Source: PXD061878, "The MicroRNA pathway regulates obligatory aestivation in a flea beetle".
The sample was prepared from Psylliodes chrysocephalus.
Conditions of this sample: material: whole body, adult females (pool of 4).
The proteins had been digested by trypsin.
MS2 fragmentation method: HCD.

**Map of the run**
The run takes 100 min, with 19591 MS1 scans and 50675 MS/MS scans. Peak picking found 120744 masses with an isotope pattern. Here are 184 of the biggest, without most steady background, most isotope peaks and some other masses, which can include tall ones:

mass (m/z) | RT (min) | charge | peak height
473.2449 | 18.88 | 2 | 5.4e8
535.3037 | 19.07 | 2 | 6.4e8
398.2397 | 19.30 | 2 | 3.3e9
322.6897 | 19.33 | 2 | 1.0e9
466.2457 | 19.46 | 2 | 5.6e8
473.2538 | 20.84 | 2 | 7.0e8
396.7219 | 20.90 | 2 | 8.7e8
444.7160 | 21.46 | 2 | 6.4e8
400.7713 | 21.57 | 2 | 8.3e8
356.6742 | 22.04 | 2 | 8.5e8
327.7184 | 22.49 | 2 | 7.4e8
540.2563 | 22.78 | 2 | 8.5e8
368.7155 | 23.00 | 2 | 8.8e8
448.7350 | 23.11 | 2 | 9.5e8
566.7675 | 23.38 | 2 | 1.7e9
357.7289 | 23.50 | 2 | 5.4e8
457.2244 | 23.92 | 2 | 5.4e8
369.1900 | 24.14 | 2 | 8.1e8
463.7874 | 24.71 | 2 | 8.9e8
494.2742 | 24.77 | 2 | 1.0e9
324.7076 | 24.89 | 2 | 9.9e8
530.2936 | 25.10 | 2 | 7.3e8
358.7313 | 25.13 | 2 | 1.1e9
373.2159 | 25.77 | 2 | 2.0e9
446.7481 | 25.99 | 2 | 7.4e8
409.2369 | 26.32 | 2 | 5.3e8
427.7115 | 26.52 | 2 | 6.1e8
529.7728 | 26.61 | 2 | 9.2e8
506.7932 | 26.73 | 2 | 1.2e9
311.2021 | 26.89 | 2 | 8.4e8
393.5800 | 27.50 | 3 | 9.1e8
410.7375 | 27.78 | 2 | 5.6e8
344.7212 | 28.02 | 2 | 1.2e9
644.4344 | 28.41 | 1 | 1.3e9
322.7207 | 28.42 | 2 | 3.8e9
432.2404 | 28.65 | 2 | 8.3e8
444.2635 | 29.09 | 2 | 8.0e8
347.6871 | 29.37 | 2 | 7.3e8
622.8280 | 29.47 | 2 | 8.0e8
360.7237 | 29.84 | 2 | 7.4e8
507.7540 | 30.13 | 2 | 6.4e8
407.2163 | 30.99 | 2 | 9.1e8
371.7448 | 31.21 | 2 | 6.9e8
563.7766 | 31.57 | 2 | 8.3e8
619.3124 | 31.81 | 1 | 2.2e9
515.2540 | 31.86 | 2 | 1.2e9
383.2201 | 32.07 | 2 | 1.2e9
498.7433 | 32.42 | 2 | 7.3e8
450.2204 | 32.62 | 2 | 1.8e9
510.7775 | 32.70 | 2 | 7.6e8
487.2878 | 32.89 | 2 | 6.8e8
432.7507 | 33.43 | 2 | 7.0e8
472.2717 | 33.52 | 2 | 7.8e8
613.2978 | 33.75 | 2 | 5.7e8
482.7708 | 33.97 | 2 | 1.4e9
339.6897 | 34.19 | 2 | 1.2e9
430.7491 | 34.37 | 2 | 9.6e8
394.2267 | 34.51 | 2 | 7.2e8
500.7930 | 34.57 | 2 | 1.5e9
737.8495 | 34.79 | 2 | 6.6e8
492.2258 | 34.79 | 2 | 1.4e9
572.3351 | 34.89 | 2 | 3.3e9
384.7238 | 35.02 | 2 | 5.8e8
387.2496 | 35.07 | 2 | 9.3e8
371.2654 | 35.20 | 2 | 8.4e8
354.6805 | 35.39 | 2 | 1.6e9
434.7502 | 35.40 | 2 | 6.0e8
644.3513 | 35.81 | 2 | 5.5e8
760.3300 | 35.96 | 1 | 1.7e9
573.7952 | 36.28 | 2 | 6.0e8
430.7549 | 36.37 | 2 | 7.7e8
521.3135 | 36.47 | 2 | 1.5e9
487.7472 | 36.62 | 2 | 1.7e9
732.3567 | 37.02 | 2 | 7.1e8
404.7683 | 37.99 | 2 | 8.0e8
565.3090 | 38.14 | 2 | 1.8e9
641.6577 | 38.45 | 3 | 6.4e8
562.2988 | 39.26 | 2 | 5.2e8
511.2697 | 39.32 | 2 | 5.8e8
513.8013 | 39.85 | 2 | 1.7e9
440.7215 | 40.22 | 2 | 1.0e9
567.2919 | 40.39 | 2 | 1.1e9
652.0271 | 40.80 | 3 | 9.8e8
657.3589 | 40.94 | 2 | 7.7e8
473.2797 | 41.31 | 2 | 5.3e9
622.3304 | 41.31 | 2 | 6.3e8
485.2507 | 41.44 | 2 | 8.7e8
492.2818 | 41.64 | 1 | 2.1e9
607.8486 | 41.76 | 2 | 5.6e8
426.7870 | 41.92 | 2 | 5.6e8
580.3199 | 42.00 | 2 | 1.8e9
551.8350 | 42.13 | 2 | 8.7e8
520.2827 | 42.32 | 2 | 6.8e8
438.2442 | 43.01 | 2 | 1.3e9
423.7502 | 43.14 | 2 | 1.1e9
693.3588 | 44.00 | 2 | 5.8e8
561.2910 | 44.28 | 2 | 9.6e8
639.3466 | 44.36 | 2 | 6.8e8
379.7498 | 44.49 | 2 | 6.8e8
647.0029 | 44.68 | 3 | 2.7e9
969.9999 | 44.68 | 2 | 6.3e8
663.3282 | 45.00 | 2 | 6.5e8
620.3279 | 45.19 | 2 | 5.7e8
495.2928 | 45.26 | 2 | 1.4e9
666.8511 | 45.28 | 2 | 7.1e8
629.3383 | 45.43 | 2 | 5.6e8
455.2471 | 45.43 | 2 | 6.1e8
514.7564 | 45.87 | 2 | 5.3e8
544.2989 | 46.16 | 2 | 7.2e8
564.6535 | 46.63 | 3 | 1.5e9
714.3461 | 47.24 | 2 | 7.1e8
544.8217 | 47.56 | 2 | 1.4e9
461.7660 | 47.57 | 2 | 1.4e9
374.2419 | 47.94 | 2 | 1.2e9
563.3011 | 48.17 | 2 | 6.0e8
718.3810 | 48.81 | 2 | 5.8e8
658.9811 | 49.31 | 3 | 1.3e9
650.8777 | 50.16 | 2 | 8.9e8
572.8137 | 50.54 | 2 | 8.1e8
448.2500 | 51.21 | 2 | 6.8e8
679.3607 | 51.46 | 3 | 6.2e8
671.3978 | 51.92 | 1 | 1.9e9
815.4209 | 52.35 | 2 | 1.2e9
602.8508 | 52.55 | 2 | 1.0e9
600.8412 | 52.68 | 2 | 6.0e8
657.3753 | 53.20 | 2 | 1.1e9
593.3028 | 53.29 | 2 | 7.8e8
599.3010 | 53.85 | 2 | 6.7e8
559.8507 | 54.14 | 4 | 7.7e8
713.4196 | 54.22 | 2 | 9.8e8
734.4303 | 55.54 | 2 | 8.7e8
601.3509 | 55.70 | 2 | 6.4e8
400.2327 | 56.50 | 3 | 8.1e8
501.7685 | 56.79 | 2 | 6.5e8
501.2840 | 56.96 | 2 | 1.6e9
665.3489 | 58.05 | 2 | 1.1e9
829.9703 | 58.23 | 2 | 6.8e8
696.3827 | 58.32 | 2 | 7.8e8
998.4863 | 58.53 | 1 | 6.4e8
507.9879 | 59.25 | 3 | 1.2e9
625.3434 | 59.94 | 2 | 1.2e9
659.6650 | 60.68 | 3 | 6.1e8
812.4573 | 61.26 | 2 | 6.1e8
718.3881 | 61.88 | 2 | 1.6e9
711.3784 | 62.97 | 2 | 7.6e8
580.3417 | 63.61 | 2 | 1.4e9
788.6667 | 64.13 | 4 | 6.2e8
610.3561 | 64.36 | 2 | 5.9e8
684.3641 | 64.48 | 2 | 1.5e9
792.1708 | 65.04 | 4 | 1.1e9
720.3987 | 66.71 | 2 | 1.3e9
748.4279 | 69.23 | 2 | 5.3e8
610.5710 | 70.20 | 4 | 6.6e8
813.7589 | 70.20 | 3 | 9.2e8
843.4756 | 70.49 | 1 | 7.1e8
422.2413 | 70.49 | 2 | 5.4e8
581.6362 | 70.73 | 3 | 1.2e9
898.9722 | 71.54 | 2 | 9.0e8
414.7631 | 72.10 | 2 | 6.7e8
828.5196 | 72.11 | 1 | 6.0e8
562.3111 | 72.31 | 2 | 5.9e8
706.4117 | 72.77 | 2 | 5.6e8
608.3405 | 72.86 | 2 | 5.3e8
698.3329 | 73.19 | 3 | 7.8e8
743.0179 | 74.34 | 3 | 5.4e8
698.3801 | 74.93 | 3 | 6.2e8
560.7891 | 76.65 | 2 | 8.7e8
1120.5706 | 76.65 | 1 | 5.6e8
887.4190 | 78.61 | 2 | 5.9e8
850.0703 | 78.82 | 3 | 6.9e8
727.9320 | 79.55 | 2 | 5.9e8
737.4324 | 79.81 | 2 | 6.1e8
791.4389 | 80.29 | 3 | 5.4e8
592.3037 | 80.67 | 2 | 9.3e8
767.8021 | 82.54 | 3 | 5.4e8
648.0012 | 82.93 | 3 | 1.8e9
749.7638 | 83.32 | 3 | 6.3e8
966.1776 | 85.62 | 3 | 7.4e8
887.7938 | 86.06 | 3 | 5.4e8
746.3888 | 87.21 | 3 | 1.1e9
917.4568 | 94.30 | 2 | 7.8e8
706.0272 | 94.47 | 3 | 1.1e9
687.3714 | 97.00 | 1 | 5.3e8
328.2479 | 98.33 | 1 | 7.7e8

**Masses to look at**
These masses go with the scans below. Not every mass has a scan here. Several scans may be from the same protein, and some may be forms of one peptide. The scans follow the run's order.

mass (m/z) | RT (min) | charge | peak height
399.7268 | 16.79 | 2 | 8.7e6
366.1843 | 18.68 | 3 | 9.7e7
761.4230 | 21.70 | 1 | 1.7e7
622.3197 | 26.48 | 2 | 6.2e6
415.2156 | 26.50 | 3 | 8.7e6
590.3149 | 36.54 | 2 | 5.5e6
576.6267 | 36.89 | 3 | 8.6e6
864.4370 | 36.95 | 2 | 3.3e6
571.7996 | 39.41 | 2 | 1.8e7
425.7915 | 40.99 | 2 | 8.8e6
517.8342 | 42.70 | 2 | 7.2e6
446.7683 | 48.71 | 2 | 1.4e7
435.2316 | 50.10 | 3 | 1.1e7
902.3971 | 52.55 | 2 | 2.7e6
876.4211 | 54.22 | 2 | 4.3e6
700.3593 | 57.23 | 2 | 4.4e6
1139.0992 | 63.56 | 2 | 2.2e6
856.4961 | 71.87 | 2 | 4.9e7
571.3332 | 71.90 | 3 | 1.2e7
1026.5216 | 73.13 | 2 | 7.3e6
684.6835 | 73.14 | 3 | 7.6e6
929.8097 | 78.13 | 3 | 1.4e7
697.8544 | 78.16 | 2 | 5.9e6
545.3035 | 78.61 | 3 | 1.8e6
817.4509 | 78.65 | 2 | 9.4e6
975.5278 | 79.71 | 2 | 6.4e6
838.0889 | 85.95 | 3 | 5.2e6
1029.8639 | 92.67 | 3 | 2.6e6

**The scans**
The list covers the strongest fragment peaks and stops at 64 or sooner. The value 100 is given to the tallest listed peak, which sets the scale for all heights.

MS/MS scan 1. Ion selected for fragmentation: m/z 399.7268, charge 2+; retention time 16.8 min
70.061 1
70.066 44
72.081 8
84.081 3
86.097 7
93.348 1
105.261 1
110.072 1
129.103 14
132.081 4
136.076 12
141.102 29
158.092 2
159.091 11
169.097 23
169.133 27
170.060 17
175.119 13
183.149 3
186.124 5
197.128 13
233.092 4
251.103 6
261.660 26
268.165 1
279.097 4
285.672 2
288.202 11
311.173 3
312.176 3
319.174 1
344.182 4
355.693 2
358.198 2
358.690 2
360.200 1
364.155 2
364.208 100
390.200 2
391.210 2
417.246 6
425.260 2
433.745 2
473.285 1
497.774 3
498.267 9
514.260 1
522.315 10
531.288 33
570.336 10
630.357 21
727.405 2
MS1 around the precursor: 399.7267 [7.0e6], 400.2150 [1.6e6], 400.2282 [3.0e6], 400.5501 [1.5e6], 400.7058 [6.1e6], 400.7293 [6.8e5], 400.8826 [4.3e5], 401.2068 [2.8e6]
Best candidate: APVNELR (prob. 99%)
Protein: Carboxylic ester hydrolase (PSYICH_LOCUS3171, A0A9P0CPX3)
Peak identities: Imm-P = 70.066; Imm-V = 72.081; Imm-L/I = 86.097; a(2) = 141.102; y(1)-NH3 = 158.092; b(2) = 169.097; int. PV-CO = 169.133; y(1) = 175.119; int. PV = 197.128; b(3) = 268.165; y(2) = 288.202; int. PVN = 311.173; y(6)-NH3(2+) = 355.693; y(6)(2+) = 364.208; parent-NH3(2+) = 391.210; y(3) = 417.246; y(4)-NH3 = 514.260; y(4) = 531.288; y(5) = 630.357; y(6) = 727.405

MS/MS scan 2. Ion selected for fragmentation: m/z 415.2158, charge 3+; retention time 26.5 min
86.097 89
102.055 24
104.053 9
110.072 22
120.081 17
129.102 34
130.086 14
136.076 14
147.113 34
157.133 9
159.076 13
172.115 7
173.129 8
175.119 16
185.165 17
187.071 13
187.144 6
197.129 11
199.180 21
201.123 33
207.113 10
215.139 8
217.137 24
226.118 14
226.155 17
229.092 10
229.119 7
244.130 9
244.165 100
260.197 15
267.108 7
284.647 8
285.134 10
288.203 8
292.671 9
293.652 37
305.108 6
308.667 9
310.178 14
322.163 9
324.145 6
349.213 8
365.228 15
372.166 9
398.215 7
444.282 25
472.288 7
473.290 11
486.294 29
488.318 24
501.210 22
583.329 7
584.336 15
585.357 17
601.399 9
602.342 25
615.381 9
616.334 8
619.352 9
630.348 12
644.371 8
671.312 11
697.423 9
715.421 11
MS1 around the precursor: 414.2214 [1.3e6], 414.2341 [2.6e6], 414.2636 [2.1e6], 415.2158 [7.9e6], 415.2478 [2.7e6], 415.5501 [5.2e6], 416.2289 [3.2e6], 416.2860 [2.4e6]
Best candidate: SFHELGESLPK (prob. 99%)
Protein: Carboxylic ester hydrolase (PSYICH_LOCUS3171, A0A9P0CPX3)
Peak identities: Imm-L/I = 86.097; Imm-E = 102.055; Imm-H = 110.072; Imm-F = 120.081; y(1)-H2O = 129.102; y(1)-NH3 = 130.086; y(1) = 147.113; a(2) = 207.113; y(2)-H2O = 226.155; y(2) = 244.165; b(3) = 372.166; y(4) = 444.282; b(4) = 501.210; y(6) = 630.348; b(6) = 671.312

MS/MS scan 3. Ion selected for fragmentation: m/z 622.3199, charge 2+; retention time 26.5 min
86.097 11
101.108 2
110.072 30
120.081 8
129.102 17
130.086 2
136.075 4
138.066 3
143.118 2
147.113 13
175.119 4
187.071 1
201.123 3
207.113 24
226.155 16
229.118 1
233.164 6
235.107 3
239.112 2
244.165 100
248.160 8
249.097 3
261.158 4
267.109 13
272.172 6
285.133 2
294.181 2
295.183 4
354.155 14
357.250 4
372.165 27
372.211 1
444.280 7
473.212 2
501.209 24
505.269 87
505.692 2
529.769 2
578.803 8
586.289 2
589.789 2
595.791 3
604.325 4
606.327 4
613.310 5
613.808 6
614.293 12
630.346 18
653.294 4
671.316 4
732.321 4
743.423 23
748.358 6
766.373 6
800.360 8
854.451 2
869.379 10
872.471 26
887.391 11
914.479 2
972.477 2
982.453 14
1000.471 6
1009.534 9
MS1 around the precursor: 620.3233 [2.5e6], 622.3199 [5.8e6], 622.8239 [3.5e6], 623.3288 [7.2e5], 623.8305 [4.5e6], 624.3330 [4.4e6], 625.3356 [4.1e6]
The same neutral mass as scan 2, at another charge and at about the same time. Shared peaks include that scan's b(3), b(4), b(6), y(1), y(2), y(4) and y(6).
Best candidate: SFHELGESLPK (prob. 99%)
Protein: Carboxylic ester hydrolase (PSYICH_LOCUS3171, A0A9P0CPX3)
Peak identities: Imm-L/I = 86.097; Imm-K = 101.108; Imm-H = 110.072; Imm-F = 120.081; y(1)-H2O = 129.102; y(1)-NH3 = 130.086; y(1) = 147.113; int. GE = 187.071; int. SL = 201.123; a(2) = 207.113; y(2)-H2O = 226.155; b(2) = 235.107; int. HE-CO = 239.112; y(2) = 244.165; int. HE-H2O = 249.097; int. HE = 267.109; int. FH = 285.133; b(3)-H2O = 354.155; y(3) = 357.250; b(3) = 372.165; y(4) = 444.280; a(4) = 473.212; b(4) = 501.209; y(9)(2+) = 505.269; y(10)(2+) = 578.803; parent-H2O(2+) = 613.310; parent-NH3(2+) = 613.808; b(5) = 614.293; y(6) = 630.346; b(6) = 671.316; y(7) = 743.423; b(7) = 800.360; b(8)-H2O = 869.379; y(8) = 872.471; b(8) = 887.391; a(9) = 972.477; b(9)-H2O = 982.453; b(9) = 1000.471; y(9) = 1009.534

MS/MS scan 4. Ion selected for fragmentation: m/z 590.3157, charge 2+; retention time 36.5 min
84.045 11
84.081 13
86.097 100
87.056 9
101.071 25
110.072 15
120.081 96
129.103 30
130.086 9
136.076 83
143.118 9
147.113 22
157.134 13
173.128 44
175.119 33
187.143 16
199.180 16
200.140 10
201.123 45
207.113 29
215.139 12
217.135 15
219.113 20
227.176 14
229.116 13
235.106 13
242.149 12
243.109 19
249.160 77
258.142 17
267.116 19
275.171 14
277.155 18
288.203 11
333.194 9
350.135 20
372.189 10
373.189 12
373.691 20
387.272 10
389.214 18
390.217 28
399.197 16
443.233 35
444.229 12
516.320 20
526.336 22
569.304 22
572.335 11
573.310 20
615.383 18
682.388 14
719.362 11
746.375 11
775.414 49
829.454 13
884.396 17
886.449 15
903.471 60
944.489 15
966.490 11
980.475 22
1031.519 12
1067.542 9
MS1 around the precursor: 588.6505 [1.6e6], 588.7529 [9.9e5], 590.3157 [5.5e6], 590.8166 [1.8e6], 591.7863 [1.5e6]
Best candidate: YLQC[Carbamidomethyl]VEVLR (prob. 99%)
Protein: Peptidase S1 domain-containing protein (PSYICH_LOCUS6263, A0A9P0GDH4)
Peak identities: Imm-E-H2O = 84.045; Imm-L/I = 86.097; Imm-Q = 101.071; Imm-Y = 136.076; y(1) = 175.119; a(2) = 249.160; b(2) = 277.155; y(2) = 288.203; y(3) = 387.272; y(7)-H2O(2+) = 443.233; y(4) = 516.320; y(5) = 615.383; y(6) = 775.414; y(7)-NH3 = 886.449; y(7) = 903.471

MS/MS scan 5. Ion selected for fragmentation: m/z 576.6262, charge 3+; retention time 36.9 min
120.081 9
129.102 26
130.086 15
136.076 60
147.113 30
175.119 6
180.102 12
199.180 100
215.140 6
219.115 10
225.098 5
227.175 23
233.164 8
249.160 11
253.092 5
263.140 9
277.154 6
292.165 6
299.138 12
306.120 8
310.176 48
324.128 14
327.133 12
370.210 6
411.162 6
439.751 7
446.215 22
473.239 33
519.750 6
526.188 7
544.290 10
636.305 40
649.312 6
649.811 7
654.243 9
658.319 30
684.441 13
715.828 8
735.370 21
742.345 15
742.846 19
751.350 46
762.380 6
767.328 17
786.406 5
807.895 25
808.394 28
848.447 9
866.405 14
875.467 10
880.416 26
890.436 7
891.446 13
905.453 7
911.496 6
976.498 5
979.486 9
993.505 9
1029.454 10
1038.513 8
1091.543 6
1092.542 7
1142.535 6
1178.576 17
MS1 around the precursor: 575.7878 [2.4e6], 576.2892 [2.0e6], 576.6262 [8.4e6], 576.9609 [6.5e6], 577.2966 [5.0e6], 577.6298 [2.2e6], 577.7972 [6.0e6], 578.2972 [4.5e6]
Best candidate: IIADHSDQLVYYYK (prob. 99%)
Protein: Carboxylic ester hydrolase (PSYICH_LOCUS3171, A0A9P0CPX3)
Peak identities: y(1)-H2O = 129.102; y(1)-NH3 = 130.086; Imm-Y = 136.076; y(1) = 147.113; a(2) = 199.180; int. HS = 225.098; b(2) = 227.175; int. DH = 253.092; int. VY = 263.140; y(2)-H2O = 292.165; int. YY-CO = 299.138; y(2) = 310.176; int. ADH = 324.128; int. YY = 327.133; int. ADHS = 411.162; y(3) = 473.239; y(4) = 636.305; y(10)-H2O(2+) = 649.312; y(10)-NH3(2+) = 649.811; y(10)(2+) = 658.319; y(11)(2+) = 715.828; y(5) = 735.370; y(12)-H2O(2+) = 742.345; y(12)-NH3(2+) = 742.846; y(12)(2+) = 751.350; y(13)(2+) = 807.895; y(13)(2+) M+1 = 808.394; y(6) = 848.447; b(8) = 880.416; b(9) = 993.505; y(8) = 1091.543; y(8) M+1 = 1092.542; y(9) = 1178.576

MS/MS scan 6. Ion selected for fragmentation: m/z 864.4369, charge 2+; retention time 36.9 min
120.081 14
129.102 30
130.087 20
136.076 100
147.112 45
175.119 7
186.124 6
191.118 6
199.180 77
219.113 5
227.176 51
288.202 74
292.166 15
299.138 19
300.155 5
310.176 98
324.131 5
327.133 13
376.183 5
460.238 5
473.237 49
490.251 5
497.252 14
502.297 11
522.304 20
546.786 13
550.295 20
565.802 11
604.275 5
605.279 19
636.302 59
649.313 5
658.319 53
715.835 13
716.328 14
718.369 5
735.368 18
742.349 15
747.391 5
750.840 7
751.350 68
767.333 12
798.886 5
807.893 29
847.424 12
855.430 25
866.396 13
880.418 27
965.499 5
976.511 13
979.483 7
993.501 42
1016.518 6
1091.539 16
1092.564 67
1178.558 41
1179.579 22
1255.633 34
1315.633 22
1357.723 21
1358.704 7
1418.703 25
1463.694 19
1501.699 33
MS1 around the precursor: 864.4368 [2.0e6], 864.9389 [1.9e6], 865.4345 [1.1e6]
Same neutral mass as scan 5, in a different charge state and at about the same time. Recurring here: scan 5's y(4), y(5), y(8), y(9), y(10)(2+), y(11)(2+), y(12)(2+) and y(13)(2+).
Best candidate: IIADHSDQLVYYYK (prob. 99%)
Protein: Carboxylic ester hydrolase (PSYICH_LOCUS3171, A0A9P0CPX3)
Peak identities: y(1)-H2O = 129.102; y(1)-NH3 = 130.087; Imm-Y = 136.076; y(1) = 147.112; a(2) = 199.180; b(2) = 227.176; y(2)-H2O = 292.166; int. YY-CO = 299.138; int. IAD = 300.155; y(2) = 310.176; int. ADH = 324.131; int. YY = 327.133; y(3) = 473.237; b(9)(2+) = 497.252; a(5) = 522.304; b(10)(2+) = 546.786; b(5) = 550.295; y(4) = 636.302; y(10)-H2O(2+) = 649.313; y(10)(2+) = 658.319; y(11)(2+) = 715.835; y(5) = 735.368; y(12)-H2O(2+) = 742.349; y(12)(2+) = 751.350; y(13)-H2O(2+) = 798.886; y(13)(2+) = 807.893; parent-H2O(2+) = 855.430; b(8) = 880.418; a(9) = 965.499; y(7) = 976.511; b(9) = 993.501; y(8) = 1091.539; b(10) = 1092.564; y(9) = 1178.558; b(11) = 1255.633; y(10) = 1315.633; b(12) = 1418.703; y(12) = 1501.699

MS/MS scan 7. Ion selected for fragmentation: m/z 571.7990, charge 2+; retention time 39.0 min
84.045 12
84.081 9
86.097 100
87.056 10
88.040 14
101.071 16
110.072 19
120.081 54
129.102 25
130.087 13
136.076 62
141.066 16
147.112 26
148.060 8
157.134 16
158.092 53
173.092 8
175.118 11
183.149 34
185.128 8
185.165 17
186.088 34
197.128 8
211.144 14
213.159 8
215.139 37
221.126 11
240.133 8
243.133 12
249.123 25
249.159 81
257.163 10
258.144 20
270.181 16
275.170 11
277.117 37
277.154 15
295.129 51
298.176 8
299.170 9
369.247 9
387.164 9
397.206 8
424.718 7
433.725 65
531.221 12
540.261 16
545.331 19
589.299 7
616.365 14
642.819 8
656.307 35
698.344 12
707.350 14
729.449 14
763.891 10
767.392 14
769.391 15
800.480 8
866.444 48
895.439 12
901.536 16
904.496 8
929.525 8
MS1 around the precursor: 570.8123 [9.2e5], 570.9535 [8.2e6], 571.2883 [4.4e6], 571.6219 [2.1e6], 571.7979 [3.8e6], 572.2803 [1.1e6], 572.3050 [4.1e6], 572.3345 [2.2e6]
Best candidate: LYPLSMYQK (prob. 99%)
Protein: Carboxylic ester hydrolase (PSYICH_LOCUS3171, A0A9P0CPX3)
Peak identities: Imm-Q-NH3 = 84.045; Imm-K-NH3 = 84.081; Imm-L/I = 86.097; Imm-Q = 101.071; y(1)-H2O = 129.102; y(1)-NH3 = 130.087; Imm-Y = 136.076; y(1) = 147.112; a(2) = 249.159; y(2)-H2O = 257.163; y(2)-NH3 = 258.144; y(2) = 275.170; b(2) = 277.154; int. PLS = 298.176; y(7)-H2O(2+) = 424.718; y(7)(2+) = 433.725; y(5) = 656.307; y(6) = 769.391; y(7) = 866.444

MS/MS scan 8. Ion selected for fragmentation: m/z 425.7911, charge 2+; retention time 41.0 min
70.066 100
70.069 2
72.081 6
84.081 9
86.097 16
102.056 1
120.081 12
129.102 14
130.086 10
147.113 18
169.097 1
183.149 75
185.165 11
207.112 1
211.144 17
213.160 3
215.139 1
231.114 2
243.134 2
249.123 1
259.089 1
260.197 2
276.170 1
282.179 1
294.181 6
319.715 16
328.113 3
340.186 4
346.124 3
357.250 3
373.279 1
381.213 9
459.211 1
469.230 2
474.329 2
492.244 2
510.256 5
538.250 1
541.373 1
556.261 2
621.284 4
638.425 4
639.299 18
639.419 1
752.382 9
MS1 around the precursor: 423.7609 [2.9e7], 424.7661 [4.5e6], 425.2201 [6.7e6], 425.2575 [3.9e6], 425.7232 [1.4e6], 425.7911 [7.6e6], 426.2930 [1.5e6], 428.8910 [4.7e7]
Best candidate: LVPALPIK (prob. 70%)
Protein: HTH La-type RNA-binding domain-containing protein (PSYICH_LOCUS6163, A0A9P0CL97), if the peptide is right
Peak identities: Imm-P = 70.066; Imm-V = 72.081; Imm-K-NH3 = 84.081; Imm-L/I = 86.097; y(1)-H2O = 129.102; y(1)-NH3 = 130.086; y(1) = 147.113; int. PA = 169.097; int. LP-CO = 183.149; a(2) = 185.165; int. LP = 211.144; b(2) = 213.160; y(2) = 260.197; int. PAL = 282.179; y(6)(2+) = 319.715; y(3) = 357.250; y(5) = 541.373; y(6) = 638.425

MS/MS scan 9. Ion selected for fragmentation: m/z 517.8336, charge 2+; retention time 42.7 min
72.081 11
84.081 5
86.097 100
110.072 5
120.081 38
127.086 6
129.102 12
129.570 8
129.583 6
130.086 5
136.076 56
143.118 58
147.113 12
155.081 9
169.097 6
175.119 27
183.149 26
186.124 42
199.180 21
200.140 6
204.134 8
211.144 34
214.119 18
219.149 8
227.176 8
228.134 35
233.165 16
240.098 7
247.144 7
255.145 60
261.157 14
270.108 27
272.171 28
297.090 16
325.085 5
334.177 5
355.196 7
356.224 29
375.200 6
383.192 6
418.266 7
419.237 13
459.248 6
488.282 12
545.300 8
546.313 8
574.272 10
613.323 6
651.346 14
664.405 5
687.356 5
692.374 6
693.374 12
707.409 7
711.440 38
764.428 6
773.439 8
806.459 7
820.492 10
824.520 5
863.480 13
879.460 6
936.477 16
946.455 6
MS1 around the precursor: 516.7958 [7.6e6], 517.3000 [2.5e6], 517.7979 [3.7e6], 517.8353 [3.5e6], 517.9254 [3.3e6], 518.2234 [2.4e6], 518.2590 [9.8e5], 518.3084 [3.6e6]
Best candidate: LPIPPVTAVK (prob. 65%)
Protein: HTH La-type RNA-binding domain-containing protein (PSYICH_LOCUS6163, A0A9P0CL97), if the peptide is right
Peak identities: Imm-V = 72.081; Imm-K-NH3 = 84.081; Imm-L/I = 86.097; y(1)-H2O = 129.102; y(1)-NH3 = 130.086; y(1) = 147.113; a(2) = 183.149; b(2) = 211.144; y(7)(2+) = 356.224; y(4) = 418.266; y(7) = 711.440; y(8) = 824.520

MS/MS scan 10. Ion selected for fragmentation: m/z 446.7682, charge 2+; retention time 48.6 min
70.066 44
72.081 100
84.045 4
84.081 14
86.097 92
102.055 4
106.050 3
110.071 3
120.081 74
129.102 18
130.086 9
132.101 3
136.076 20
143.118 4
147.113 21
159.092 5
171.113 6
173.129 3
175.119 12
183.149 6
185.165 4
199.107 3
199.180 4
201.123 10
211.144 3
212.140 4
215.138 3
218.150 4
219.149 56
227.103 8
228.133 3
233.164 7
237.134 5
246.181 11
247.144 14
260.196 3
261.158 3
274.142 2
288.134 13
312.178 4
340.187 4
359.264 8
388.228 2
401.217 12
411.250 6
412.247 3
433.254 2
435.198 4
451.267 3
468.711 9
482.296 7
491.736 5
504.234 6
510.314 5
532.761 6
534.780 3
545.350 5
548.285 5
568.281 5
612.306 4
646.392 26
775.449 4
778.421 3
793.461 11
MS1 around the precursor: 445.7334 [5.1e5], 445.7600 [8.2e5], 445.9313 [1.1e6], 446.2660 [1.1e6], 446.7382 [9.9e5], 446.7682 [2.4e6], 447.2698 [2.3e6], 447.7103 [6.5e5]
Best candidate: VFTWLVK (prob. 99%)
Protein: Myosin-IB (PSYICH_LOCUS792, A0A9P0CFX6)
Peak identities: Imm-V = 72.081; Imm-K-NH3 = 84.081; Imm-L/I = 86.097; Imm-F = 120.081; y(1)-H2O = 129.102; y(1)-NH3 = 130.086; y(1) = 147.113; Imm-W = 159.092; a(2) = 219.149; y(2) = 246.181; b(2) = 247.144; int. TW = 288.134; y(3) = 359.264; y(6)-H2O(2+) = 388.228; int. TWL = 401.217; y(4) = 545.350; int. FTWL = 548.285; y(5) = 646.392; y(6)-H2O = 775.449; y(6) = 793.461

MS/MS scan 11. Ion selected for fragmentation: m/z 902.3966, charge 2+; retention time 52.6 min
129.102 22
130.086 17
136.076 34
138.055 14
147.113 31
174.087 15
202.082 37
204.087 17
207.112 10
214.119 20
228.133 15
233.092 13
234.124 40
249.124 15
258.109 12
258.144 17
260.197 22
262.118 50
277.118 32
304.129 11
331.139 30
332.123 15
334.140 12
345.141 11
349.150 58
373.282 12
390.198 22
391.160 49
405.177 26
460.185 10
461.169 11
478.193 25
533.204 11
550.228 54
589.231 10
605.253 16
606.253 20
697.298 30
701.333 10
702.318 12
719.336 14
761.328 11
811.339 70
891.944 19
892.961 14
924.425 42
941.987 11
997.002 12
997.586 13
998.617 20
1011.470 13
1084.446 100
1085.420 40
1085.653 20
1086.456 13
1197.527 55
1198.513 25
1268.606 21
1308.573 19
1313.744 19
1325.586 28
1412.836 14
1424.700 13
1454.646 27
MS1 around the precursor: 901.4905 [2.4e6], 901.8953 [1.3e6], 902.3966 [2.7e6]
Best candidate: NSFEQLC[Carbamidomethyl]INFC[Carbamidomethyl]NEK isolated at M+1 (prob. 99%)
Protein: Myosin-IB (PSYICH_LOCUS792, A0A9P0CFX6)
Peak identities: y(1)-H2O = 129.102; y(1)-NH3 = 130.086; y(1) = 147.113; a(2) = 174.087; b(2) = 202.082; int. IN = 228.133; int. NF-CO = 234.124; int. FE-CO = 249.124; int. EQ = 258.109; y(2)-H2O = 258.144; int. NF = 262.118; int. FE = 277.118; b(3)-H2O = 331.139; b(3)-NH3 = 332.123; b(3) = 349.150; y(3) = 390.198; int. FEQ = 405.177; b(4)-H2O = 460.185; b(4)-NH3 = 461.169; b(4) = 478.193; y(4)-NH3 = 533.204; y(4) = 550.228; b(5)-NH3 = 589.231; b(5) = 606.253; y(5) = 697.298; b(6) = 719.336; y(6) = 811.339; y(7) = 924.425; y(8) = 1084.446; y(9) = 1197.527; y(10)-NH3 = 1308.573; y(10) = 1325.586; y(11) = 1454.646

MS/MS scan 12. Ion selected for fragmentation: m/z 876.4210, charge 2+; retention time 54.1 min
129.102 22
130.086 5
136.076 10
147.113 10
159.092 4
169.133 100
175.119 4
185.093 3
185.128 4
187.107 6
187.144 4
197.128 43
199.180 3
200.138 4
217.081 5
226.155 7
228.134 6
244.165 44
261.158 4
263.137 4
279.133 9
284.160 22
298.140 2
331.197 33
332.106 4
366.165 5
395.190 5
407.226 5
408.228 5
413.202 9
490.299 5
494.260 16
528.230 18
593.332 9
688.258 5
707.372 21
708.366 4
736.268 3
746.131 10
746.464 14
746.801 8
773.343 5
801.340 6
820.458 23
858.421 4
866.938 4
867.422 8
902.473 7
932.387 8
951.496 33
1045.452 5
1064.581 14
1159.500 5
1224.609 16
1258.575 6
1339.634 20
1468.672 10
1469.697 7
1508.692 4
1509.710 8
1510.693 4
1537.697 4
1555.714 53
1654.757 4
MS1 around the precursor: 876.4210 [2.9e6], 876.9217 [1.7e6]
Best candidate: PVSEDC[Carbamidomethyl]LMLNVYSPK (prob. 99%)
Protein: Carboxylic ester hydrolase (PSYICH_LOCUS3171, A0A9P0CPX3)
Peak identities: y(1)-H2O = 129.102; y(1)-NH3 = 130.086; Imm-Y = 136.076; y(1) = 147.113; a(2) = 169.133; int. SP = 185.093; int. VS = 187.107; b(2) = 197.128; int. LN-CO = 200.138; int. SE = 217.081; y(2)-H2O = 226.155; int. LN = 228.134; y(2) = 244.165; int. VY = 263.137; b(3) = 284.160; y(3) = 331.197; int. SED = 332.106; b(4)-H2O = 395.190; b(4) = 413.202; y(4) = 494.260; b(5) = 528.230; y(5) = 593.332; b(6) = 688.258; y(6) = 707.372; b(7) = 801.340; y(7) = 820.458; parent-H2O(2+) = 867.422; b(8) = 932.387; y(8) = 951.496; y(9) = 1064.581; b(10) = 1159.500; y(10) = 1224.609; b(11) = 1258.575; y(11) = 1339.634; y(12) = 1468.672; b(13) = 1508.692; y(13)-H2O = 1537.697; y(13) = 1555.714; y(14) = 1654.757

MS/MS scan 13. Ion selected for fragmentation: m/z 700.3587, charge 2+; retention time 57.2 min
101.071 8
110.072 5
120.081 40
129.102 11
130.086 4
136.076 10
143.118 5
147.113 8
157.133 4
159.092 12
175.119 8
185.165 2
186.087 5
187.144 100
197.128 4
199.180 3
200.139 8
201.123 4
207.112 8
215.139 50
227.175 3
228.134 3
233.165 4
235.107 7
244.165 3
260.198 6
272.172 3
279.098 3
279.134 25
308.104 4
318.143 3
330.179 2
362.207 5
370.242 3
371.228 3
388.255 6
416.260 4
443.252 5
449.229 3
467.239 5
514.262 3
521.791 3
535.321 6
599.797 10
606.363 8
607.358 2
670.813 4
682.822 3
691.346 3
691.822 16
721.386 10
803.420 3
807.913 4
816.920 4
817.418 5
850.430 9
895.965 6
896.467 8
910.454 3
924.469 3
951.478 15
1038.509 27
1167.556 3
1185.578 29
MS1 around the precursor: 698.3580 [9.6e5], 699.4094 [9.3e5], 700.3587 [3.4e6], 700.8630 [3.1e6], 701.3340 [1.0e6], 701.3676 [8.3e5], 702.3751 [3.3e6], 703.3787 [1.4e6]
Best candidate: TLFSTEDAFQLK (prob. 99%)
Protein: Myosin-IB (PSYICH_LOCUS792, A0A9P0CFX6)
Peak identities: Imm-Q = 101.071; Imm-F = 120.081; y(1)-H2O = 129.102; y(1)-NH3 = 130.086; y(1) = 147.113; a(2) = 187.144; b(2)-H2O = 197.128; int. FS-CO = 207.112; b(2) = 215.139; int. FS = 235.107; y(2) = 260.198; b(3) = 362.207; y(3)-H2O = 370.242; y(3)-NH3 = 371.228; y(3) = 388.255; y(8)-H2O(2+) = 467.239; y(4) = 535.321; y(5) = 606.363; y(6) = 721.386; y(7) = 850.430; y(8) = 951.478; y(9) = 1038.509; y(10) = 1185.578

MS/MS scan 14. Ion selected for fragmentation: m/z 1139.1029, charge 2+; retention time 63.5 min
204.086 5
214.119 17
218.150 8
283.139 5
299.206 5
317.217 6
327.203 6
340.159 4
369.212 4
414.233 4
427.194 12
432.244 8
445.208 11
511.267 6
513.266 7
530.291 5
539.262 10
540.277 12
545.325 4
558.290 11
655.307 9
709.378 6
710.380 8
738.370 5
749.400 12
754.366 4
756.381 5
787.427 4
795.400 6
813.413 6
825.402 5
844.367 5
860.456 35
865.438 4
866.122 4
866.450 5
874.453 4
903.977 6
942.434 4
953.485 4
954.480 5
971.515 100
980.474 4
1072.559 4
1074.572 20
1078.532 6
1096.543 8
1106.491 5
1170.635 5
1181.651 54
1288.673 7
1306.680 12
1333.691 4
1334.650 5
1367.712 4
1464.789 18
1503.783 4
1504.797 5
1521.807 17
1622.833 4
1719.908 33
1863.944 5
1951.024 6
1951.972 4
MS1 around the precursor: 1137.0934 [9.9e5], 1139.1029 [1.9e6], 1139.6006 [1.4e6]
Best candidate: AAALSGSPTGPWPIPSNQLDVAK (prob. 99%)
Protein: Carboxylic ester hydrolase (PSYICH_LOCUS3171, A0A9P0CPX3)
Peak identities: b(3) = 214.119; y(2) = 218.150; y(3)-H2O = 299.206; y(3) = 317.217; b(4) = 327.203; b(5) = 414.233; int. PSNQ = 427.194; y(4) = 432.244; a(7) = 530.291; int. PTGPW = 539.262; b(7)-H2O = 540.277; y(5) = 545.325; b(7) = 558.290; int. PSNQLD = 655.307; b(9)-H2O = 738.370; b(9) = 756.381; y(7) = 787.427; b(10)-H2O = 795.400; b(10) = 813.413; y(16)(2+) = 860.456; y(8) = 874.453; y(17)(2+) = 903.977; y(9)-NH3 = 954.480; y(9) = 971.515; b(12)-H2O = 1078.532; b(12) = 1096.543; y(11) = 1181.651; b(14)-H2O = 1288.673; b(14) = 1306.680; y(12) = 1367.712; y(13) = 1464.789; y(14)-H2O = 1503.783; y(14)-NH3 = 1504.797; y(14) = 1521.807; y(15) = 1622.833; y(16) = 1719.908; y(18) = 1863.944; y(19) = 1951.024

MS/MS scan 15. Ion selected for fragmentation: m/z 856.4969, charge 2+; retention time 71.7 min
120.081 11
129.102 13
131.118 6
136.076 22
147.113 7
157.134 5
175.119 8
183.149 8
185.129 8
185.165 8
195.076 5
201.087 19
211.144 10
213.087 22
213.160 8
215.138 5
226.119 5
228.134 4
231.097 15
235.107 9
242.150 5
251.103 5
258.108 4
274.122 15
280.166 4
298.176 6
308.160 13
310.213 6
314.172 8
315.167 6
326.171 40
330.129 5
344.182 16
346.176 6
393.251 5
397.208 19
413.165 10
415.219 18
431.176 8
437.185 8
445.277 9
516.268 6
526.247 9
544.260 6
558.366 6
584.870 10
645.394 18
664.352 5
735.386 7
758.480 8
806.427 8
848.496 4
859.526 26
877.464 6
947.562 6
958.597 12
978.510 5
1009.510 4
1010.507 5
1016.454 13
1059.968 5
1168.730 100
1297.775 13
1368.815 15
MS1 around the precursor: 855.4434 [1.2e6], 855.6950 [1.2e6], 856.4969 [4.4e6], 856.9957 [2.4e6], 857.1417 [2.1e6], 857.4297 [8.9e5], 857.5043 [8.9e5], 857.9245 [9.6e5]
Best candidate: ETIAEPLVTISLGQIK (prob. 99%)
Protein: Carboxylic ester hydrolase (PSYICH_LOCUS3171, A0A9P0CPX3)
Peak identities: y(1)-H2O = 129.102; y(1) = 147.113; int. IA-CO = 157.134; int. PL-CO = 183.149; int. IA = 185.129; int. LV-CO = 185.165; int. AE = 201.087; int. PL = 211.144; b(2)-H2O = 213.087; int. LV = 213.160; int. TI = 215.138; b(2) = 231.097; int. QI = 242.150; int. PLV = 310.213; int. IAE = 314.172; b(3)-H2O = 326.171; b(3) = 344.182; b(4)-H2O = 397.208; b(4) = 415.219; y(4) = 445.277; a(5) = 516.268; b(5)-H2O = 526.247; b(5) = 544.260; y(5) = 558.366; y(11)(2+) = 584.870; y(6) = 645.394; y(7) = 758.480; y(8) = 859.526; y(9) = 958.597; y(11) = 1168.730; y(12) = 1297.775; y(13) = 1368.815

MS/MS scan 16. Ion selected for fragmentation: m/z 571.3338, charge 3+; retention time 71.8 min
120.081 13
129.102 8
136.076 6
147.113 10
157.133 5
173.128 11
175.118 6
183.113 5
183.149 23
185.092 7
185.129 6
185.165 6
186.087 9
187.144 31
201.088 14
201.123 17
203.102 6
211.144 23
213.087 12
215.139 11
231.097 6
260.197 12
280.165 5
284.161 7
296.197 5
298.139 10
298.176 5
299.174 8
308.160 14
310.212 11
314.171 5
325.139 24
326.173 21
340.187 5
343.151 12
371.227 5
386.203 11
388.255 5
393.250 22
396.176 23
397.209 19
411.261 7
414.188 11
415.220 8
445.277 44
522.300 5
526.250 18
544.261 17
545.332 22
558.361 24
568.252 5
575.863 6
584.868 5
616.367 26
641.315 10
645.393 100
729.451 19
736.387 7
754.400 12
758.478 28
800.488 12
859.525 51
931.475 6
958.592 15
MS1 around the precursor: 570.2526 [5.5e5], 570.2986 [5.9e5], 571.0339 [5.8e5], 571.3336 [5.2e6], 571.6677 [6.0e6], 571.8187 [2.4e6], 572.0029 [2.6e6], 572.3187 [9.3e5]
The same neutral mass as scan 15, at another charge and at about the same time. Shared peaks include that scan's y(1), y(4), y(5), y(6), y(7), y(8), y(9) and y(11)(2+).
Best candidate: ETIAEPLVTISLGQIK (prob. 99%)
Protein: Carboxylic ester hydrolase (PSYICH_LOCUS3171, A0A9P0CPX3)
Peak identities: y(1)-H2O = 129.102; y(1) = 147.113; int. IA-CO = 157.133; int. VT-CO = 173.128; int. VT-H2O = 183.113; int. PL-CO = 183.149; int. IA = 185.129; int. GQ = 186.087; int. TI-CO = 187.144; int. AE = 201.088; int. VT = 201.123; a(2) = 203.102; int. PL = 211.144; b(2)-H2O = 213.087; int. TI = 215.139; b(2) = 231.097; y(2) = 260.197; int. AEP = 298.139; int. LGQ = 299.174; int. PLV = 310.212; int. IAE = 314.171; b(3)-H2O = 326.173; int. EPL = 340.187; y(3)-NH3 = 371.227; int. SLGQ = 386.203; y(3) = 388.255; b(4)-H2O = 397.209; int. PLVT = 411.261; b(4) = 415.220; y(4) = 445.277; b(5)-H2O = 526.250; b(5) = 544.261; y(5) = 558.361; y(11)-H2O(2+) = 575.863; y(11)(2+) = 584.868; b(6) = 641.315; y(6) = 645.393; b(7)-H2O = 736.387; b(7) = 754.400; y(7) = 758.478; y(8) = 859.525; y(9) = 958.592

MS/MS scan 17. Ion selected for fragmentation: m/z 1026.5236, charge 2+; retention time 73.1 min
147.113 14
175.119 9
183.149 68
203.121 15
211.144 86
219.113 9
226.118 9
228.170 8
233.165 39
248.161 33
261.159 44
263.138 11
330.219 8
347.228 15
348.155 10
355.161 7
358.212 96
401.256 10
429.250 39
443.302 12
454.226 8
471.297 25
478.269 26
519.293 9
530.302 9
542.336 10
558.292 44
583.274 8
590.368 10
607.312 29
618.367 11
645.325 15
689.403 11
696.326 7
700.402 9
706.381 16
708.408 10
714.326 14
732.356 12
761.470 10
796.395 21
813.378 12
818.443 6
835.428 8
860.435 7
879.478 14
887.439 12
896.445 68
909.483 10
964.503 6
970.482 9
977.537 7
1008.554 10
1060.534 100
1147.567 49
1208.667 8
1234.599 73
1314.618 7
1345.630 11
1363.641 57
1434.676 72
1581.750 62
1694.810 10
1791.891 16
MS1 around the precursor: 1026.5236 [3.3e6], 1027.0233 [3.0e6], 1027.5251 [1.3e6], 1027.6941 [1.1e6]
Best candidate: LFPLFAESSPQEVEMVTK (prob. 99%)
Protein: Carboxylic ester hydrolase (PSYICH_LOCUS3171, A0A9P0CPX3)
Peak identities: y(1) = 147.113; int. PL-CO = 183.149; int. PL = 211.144; int. FA = 219.113; int. PQ = 226.118; a(2) = 233.165; y(2) = 248.161; b(2) = 261.159; a(3) = 330.219; y(3) = 347.228; int. FAE = 348.155; int. PQE = 355.161; b(3) = 358.212; int. PLFA = 429.250; a(4) = 443.302; int. PQEV = 454.226; b(4) = 471.297; y(4) = 478.269; int. PLFAE = 558.292; int. PQEVE = 583.274; a(5) = 590.368; y(5) = 607.312; b(5) = 618.367; int. PLFAES = 645.325; b(6) = 689.403; y(6) = 706.381; b(7) = 818.443; y(7) = 835.428; y(16)-H2O(2+) = 887.439; y(16)(2+) = 896.445; y(9) = 1060.534; y(10) = 1147.567; y(11) = 1234.599; y(12)-H2O = 1345.630; y(12) = 1363.641; y(13) = 1434.676; y(14) = 1581.750; y(16) = 1791.891

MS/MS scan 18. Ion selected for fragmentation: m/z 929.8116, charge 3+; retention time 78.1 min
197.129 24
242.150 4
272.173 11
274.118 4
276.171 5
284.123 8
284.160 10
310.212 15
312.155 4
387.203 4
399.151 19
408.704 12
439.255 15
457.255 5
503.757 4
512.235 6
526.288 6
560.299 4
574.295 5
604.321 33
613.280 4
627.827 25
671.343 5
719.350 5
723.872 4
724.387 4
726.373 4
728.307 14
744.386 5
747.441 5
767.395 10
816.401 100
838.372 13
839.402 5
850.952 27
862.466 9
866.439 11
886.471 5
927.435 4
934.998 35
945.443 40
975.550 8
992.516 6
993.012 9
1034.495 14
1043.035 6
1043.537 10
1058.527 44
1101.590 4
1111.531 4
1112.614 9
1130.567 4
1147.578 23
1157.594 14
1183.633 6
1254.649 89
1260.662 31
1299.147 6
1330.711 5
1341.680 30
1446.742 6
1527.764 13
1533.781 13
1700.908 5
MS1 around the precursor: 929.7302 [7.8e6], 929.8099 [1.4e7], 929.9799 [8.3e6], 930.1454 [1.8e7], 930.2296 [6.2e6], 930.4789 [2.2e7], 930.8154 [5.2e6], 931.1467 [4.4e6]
Best candidate: FKEFGNDPVLIWSPVIEPDFGQPR (prob. 99%)
Protein: Carboxylic ester hydrolase (PSYICH_LOCUS3171, A0A9P0CPX3)
Peak identities: int. PV = 197.129; y(2) = 272.173; int. WS = 274.118; b(2) = 276.171; int. SPV = 284.160; int. PVL = 310.212; int. DPV = 312.155; b(3)-H2O = 387.203; y(7)(2+) = 408.704; int. PVIE = 439.255; y(4) = 457.255; b(10)(2+) = 574.295; y(5) = 604.321; y(11)(2+) = 627.827; y(12)(2+) = 671.343; y(6) = 719.350; b(12)(2+) = 723.872; b(13)(2+) = 767.395; y(7) = 816.401; b(7) = 838.372; y(8)-H2O = 927.435; y(8) = 945.443; b(9) = 1034.495; y(9) = 1058.527; b(10) = 1147.578; y(10) = 1157.594; y(11) = 1254.649; b(11) = 1260.662; y(12) = 1341.680; b(12) = 1446.742; y(13) = 1527.764; b(13) = 1533.781

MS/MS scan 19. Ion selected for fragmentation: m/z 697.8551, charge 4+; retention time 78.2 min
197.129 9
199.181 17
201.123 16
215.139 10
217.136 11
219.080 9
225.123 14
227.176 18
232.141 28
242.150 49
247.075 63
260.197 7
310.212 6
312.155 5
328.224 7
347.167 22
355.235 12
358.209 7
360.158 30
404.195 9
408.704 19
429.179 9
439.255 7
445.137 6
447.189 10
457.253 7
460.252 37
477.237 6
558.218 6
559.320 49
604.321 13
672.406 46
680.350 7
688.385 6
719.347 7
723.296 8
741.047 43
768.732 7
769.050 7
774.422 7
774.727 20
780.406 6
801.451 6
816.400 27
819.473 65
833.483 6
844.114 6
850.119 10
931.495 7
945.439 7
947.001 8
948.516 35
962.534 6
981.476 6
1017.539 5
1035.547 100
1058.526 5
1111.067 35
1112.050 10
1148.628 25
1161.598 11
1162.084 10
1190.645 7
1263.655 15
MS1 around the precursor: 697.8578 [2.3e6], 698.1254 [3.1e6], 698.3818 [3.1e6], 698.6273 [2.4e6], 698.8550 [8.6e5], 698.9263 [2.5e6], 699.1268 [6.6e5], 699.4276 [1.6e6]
Against scan 18, the neutral mass is about 0.98 Da heavier. Shared peaks include that scan's y(4), y(5), y(6), y(7), y(7)(2+), y(8) and y(9).
Best candidate: FKEFGN[Deamidated]DPVLIWSPVIEPDFGQPR (prob. 80%); or FKEFGNDPVLIWSPVIEPDFGQPR isolated at M+1 (prob. 10%)
Deamidation and a 13C precursor both add about 1 Da.
Protein: Carboxylic ester hydrolase (PSYICH_LOCUS3171, A0A9P0CPX3)
Peak identities (best match): y(7)(2+) = 408.704; y(4) = 457.253; y(5) = 604.321; y(6) = 719.347; y(7) = 816.400; y(8) = 945.439; y(9) = 1058.526

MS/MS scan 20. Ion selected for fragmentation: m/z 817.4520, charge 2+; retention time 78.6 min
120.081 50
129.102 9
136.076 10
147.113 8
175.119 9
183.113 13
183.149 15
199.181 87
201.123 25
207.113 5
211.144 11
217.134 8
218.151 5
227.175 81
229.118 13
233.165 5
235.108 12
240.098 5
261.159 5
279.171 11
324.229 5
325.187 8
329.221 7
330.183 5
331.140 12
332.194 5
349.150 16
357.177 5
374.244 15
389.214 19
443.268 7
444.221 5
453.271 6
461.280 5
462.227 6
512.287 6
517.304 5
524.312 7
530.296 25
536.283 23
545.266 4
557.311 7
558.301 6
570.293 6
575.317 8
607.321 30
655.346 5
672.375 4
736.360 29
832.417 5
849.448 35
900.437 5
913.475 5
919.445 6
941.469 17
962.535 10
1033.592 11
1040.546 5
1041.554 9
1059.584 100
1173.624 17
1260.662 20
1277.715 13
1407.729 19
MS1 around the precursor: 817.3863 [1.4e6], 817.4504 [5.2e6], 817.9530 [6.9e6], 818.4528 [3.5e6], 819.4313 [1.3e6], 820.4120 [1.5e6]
Best candidate: LIFSNPILEAFGNAK (prob. 99%)
Protein: Myosin-IB (PSYICH_LOCUS792, A0A9P0CFX6)
Peak identities: Imm-F = 120.081; y(1)-H2O = 129.102; y(1) = 147.113; int. PI-CO = 183.149; a(2) = 199.181; y(2)-NH3 = 201.123; int. FS-CO = 207.113; int. PI = 211.144; y(2) = 218.151; b(2) = 227.175; int. IF-CO = 233.165; int. FS = 235.108; int. IF = 261.159; int. PIL = 324.229; int. NPI = 325.187; int. FSN-H2O = 331.140; y(3) = 332.194; int. FSN = 349.150; b(3) = 374.244; y(4) = 389.214; b(4)-H2O = 443.268; int. PILE = 453.271; b(4) = 461.280; int. PILEA = 524.312; y(10)(2+) = 530.296; y(5) = 536.283; b(5)-H2O = 557.311; b(5) = 575.317; y(6) = 607.321; b(6)-NH3 = 655.346; b(6) = 672.375; y(7) = 736.360; y(8)-NH3 = 832.417; y(8) = 849.448; y(9) = 962.535; y(10) = 1059.584; y(11) = 1173.624; y(12) = 1260.662; y(13) = 1407.729

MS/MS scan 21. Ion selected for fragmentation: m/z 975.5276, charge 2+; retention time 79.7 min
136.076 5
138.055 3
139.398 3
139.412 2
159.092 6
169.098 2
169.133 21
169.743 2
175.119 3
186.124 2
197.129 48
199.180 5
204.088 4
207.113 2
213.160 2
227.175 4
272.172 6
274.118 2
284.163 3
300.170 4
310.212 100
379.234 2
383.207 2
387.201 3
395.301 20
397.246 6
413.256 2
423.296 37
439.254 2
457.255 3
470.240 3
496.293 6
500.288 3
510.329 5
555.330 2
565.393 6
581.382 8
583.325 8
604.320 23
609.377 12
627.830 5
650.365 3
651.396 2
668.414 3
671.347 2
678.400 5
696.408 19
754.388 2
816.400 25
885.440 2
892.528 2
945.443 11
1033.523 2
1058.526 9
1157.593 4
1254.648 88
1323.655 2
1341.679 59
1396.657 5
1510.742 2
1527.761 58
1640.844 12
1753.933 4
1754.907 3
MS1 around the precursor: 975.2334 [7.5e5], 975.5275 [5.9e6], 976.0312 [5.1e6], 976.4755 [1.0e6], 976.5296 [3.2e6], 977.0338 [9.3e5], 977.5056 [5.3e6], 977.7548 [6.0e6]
Relative to scan 18, this peptide measures about 837.37 Da lighter. Shared peaks include that scan's y(8), y(9), y(10), y(11), y(11)(2+), y(12), y(12)(2+) and y(13). Moved by the same mass: scan 18's b(9) to 197.129 (b(2) here), b(10) to 310.212 (b(3) here), b(11) to 423.296 (b(4) here), b(12) to 609.377 (b(5) here), b(13) to 696.408 (b(6) here).
Best candidate: PVLIWSPVIEPDFGQPR (prob. 99%)
Protein: Carboxylic ester hydrolase (PSYICH_LOCUS3171, A0A9P0CPX3)
Peak identities: Imm-W = 159.092; a(2) = 169.133; y(1) = 175.119; b(2) = 197.129; int. LI-CO = 199.180; int. VL = 213.160; int. LI = 227.175; y(2) = 272.172; int. WS = 274.118; int. SPV = 284.163; int. IW = 300.170; b(3) = 310.212; y(3)-NH3 = 383.207; int. IWS = 387.201; a(4) = 395.301; int. SPVI = 397.246; int. LIW = 413.256; b(4) = 423.296; int. PVIE = 439.254; y(4) = 457.255; int. WSPV = 470.240; int. LIWS = 500.288; a(5) = 581.382; y(5) = 604.320; b(5) = 609.377; y(11)(2+) = 627.830; a(6) = 668.414; y(12)(2+) = 671.347; b(6)-H2O = 678.400; b(6) = 696.408; y(7) = 816.400; b(8) = 892.528; y(8) = 945.443; y(9) = 1058.526; y(10) = 1157.593; y(11) = 1254.648; y(12) = 1341.679; y(13)-NH3 = 1510.742; y(13) = 1527.761; y(14) = 1640.844; y(15) = 1753.933

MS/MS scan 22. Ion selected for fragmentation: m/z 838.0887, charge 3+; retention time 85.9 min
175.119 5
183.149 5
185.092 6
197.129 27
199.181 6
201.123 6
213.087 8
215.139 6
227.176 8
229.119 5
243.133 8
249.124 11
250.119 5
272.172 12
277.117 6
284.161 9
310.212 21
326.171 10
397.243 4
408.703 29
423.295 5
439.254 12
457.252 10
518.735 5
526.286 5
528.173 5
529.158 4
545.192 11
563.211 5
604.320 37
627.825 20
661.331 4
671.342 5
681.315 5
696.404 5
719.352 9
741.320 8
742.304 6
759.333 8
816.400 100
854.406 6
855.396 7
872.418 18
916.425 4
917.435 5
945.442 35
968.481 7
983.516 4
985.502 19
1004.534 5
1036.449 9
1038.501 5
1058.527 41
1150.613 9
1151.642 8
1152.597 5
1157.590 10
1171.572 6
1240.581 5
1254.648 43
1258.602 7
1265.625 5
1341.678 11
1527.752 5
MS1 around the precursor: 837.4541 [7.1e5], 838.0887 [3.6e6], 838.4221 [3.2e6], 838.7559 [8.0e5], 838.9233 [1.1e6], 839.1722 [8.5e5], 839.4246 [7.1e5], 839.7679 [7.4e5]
Compared with scan 18, this peptide measures about 275.17 Da lighter. The peaks in common include scan 18's y(8), y(9), y(10), y(11), y(11)(2+), y(12), y(12)(2+) and y(13). Shifted by that mass: scan 18's b(7) to 563.211 (b(5) here), b(9) to 759.333 (b(7) here), b(10) to 872.418 (b(8) here), b(11) to 985.502 (b(9) here), b(12) to 1171.572 (b(10) here).
Best candidate: EFGNDPVLIWSPVIEPDFGQPR (prob. 99%)
Protein: Carboxylic ester hydrolase (PSYICH_LOCUS3171, A0A9P0CPX3)
Peak identities: y(1) = 175.119; int. SP = 185.092; int. PV = 197.129; int. LI-CO = 199.181; int. DP = 213.087; int. IE-CO = 215.139; int. LI = 227.176; int. IE = 243.133; a(2) = 249.124; y(2) = 272.172; b(2) = 277.117; int. SPV = 284.161; int. PVL = 310.212; int. SPVI = 397.243; y(7)(2+) = 408.703; int. PVLI = 423.295; int. PVIE = 439.254; y(4) = 457.252; b(5)-H2O = 545.192; b(5) = 563.211; y(5) = 604.320; y(11)(2+) = 627.825; y(12)(2+) = 671.342; int. PVLIWS = 696.404; y(6) = 719.352; b(7)-H2O = 741.320; b(7)-NH3 = 742.304; b(7) = 759.333; y(7) = 816.400; b(8)-H2O = 854.406; b(8)-NH3 = 855.396; b(8) = 872.418; y(8) = 945.442; b(9)-NH3 = 968.481; b(9) = 985.502; y(9) = 1058.527; y(10) = 1157.590; b(10) = 1171.572; b(11)-H2O = 1240.581; y(11) = 1254.648; b(11) = 1258.602; y(12) = 1341.678; y(13) = 1527.752

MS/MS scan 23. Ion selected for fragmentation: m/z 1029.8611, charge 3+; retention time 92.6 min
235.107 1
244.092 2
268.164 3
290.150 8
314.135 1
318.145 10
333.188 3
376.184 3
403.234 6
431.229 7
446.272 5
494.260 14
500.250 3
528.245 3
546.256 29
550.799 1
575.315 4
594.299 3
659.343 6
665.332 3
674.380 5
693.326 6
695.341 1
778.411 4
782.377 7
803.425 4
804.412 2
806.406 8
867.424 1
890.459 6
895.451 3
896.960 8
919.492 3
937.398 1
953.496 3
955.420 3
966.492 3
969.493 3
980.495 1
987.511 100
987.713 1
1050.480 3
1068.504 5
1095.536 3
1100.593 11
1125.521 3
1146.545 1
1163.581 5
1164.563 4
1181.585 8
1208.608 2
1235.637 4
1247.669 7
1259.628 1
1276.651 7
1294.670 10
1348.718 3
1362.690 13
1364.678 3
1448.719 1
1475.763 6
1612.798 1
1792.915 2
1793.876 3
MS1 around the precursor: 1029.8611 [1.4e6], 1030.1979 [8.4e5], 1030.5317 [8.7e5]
Best candidate: unidentified
Seems to contain ions of: GSGLTYNDFIILPGYIDFLPSEVELASR (3+), giving y(3) = 333.188; y(4) = 446.272; y(5) = 575.315; y(6) = 674.380; y(7) = 803.425; y(8) = 890.459; b(9) = 955.420; y(9) = 987.511; b(10) = 1068.504; y(10) = 1100.593; b(11) = 1181.585; y(11) = 1247.669; b(12) = 1294.670; y(12) = 1362.690; y(16) = 1792.915

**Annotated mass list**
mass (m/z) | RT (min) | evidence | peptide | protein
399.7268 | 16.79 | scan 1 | APVNELR | Carboxylic ester hydrolase (A0A9P0CPX3)
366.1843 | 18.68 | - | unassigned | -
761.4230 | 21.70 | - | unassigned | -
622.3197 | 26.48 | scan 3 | SFHELGESLPK | Carboxylic ester hydrolase (A0A9P0CPX3)
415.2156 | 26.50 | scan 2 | SFHELGESLPK | Carboxylic ester hydrolase (A0A9P0CPX3)
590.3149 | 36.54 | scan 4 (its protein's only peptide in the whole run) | YLQC[Carbamidomethyl]VEVLR | Peptidase S1 domain-containing protein (A0A9P0GDH4) (rests on one peptide)
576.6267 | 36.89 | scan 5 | IIADHSDQLVYYYK | Carboxylic ester hydrolase (A0A9P0CPX3)
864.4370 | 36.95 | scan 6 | IIADHSDQLVYYYK | Carboxylic ester hydrolase (A0A9P0CPX3)
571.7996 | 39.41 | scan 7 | LYPLSMYQK | Carboxylic ester hydrolase (A0A9P0CPX3)
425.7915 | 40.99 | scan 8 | LVPALPIK (uncertain) | HTH La-type RNA-binding domain-containing protein (A0A9P0CL97), if the peptide is right
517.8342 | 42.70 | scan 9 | LPIPPVTAVK (uncertain) | HTH La-type RNA-binding domain-containing protein (A0A9P0CL97), if the peptide is right
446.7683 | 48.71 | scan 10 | VFTWLVK | Myosin-IB (A0A9P0CFX6)
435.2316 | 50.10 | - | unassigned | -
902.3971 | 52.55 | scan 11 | NSFEQLC[Carbamidomethyl]INFC[Carbamidomethyl]NEK isolated at M+1 | Myosin-IB (A0A9P0CFX6)
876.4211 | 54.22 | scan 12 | PVSEDC[Carbamidomethyl]LMLNVYSPK | Carboxylic ester hydrolase (A0A9P0CPX3)
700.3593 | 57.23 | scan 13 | TLFSTEDAFQLK | Myosin-IB (A0A9P0CFX6)
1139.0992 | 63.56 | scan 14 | AAALSGSPTGPWPIPSNQLDVAK | Carboxylic ester hydrolase (A0A9P0CPX3)
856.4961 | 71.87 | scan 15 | ETIAEPLVTISLGQIK | Carboxylic ester hydrolase (A0A9P0CPX3)
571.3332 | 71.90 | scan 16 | ETIAEPLVTISLGQIK | Carboxylic ester hydrolase (A0A9P0CPX3)
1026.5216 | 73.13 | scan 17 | LFPLFAESSPQEVEMVTK | Carboxylic ester hydrolase (A0A9P0CPX3)
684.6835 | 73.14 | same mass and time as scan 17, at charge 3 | LFPLFAESSPQEVEMVTK | Carboxylic ester hydrolase (A0A9P0CPX3)
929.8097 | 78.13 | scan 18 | FKEFGNDPVLIWSPVIEPDFGQPR | Carboxylic ester hydrolase (A0A9P0CPX3)
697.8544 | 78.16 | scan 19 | FKEFGN[Deamidated]DPVLIWSPVIEPDFGQPR (uncertain) | Carboxylic ester hydrolase (A0A9P0CPX3)
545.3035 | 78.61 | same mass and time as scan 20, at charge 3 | LIFSNPILEAFGNAK | Myosin-IB (A0A9P0CFX6)
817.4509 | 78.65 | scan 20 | LIFSNPILEAFGNAK | Myosin-IB (A0A9P0CFX6)
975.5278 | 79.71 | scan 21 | PVLIWSPVIEPDFGQPR | Carboxylic ester hydrolase (A0A9P0CPX3)
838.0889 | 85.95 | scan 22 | EFGNDPVLIWSPVIEPDFGQPR | Carboxylic ester hydrolase (A0A9P0CPX3)
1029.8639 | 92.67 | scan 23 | unassigned | -

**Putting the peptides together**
- Scans 1, 2, 3, 5, 6, 7, 12, 14, 15, 16, 17, 18, 19, 21 and 22: 11 peptides of Carboxylic ester hydrolase (PSYICH_LOCUS3171, A0A9P0CPX3). These scans cover residues 22-37, 60-66, 96-110, 231-253, 277-311, 422-435, 473-490 and 551-559 of its 564 residues.
- Scans 10, 11, 13 and 20: 4 peptides of Myosin-IB (PSYICH_LOCUS792, A0A9P0CFX6). These scans cover residues 139-153, 353-359, 390-403 and 681-692 of its 1023 residues.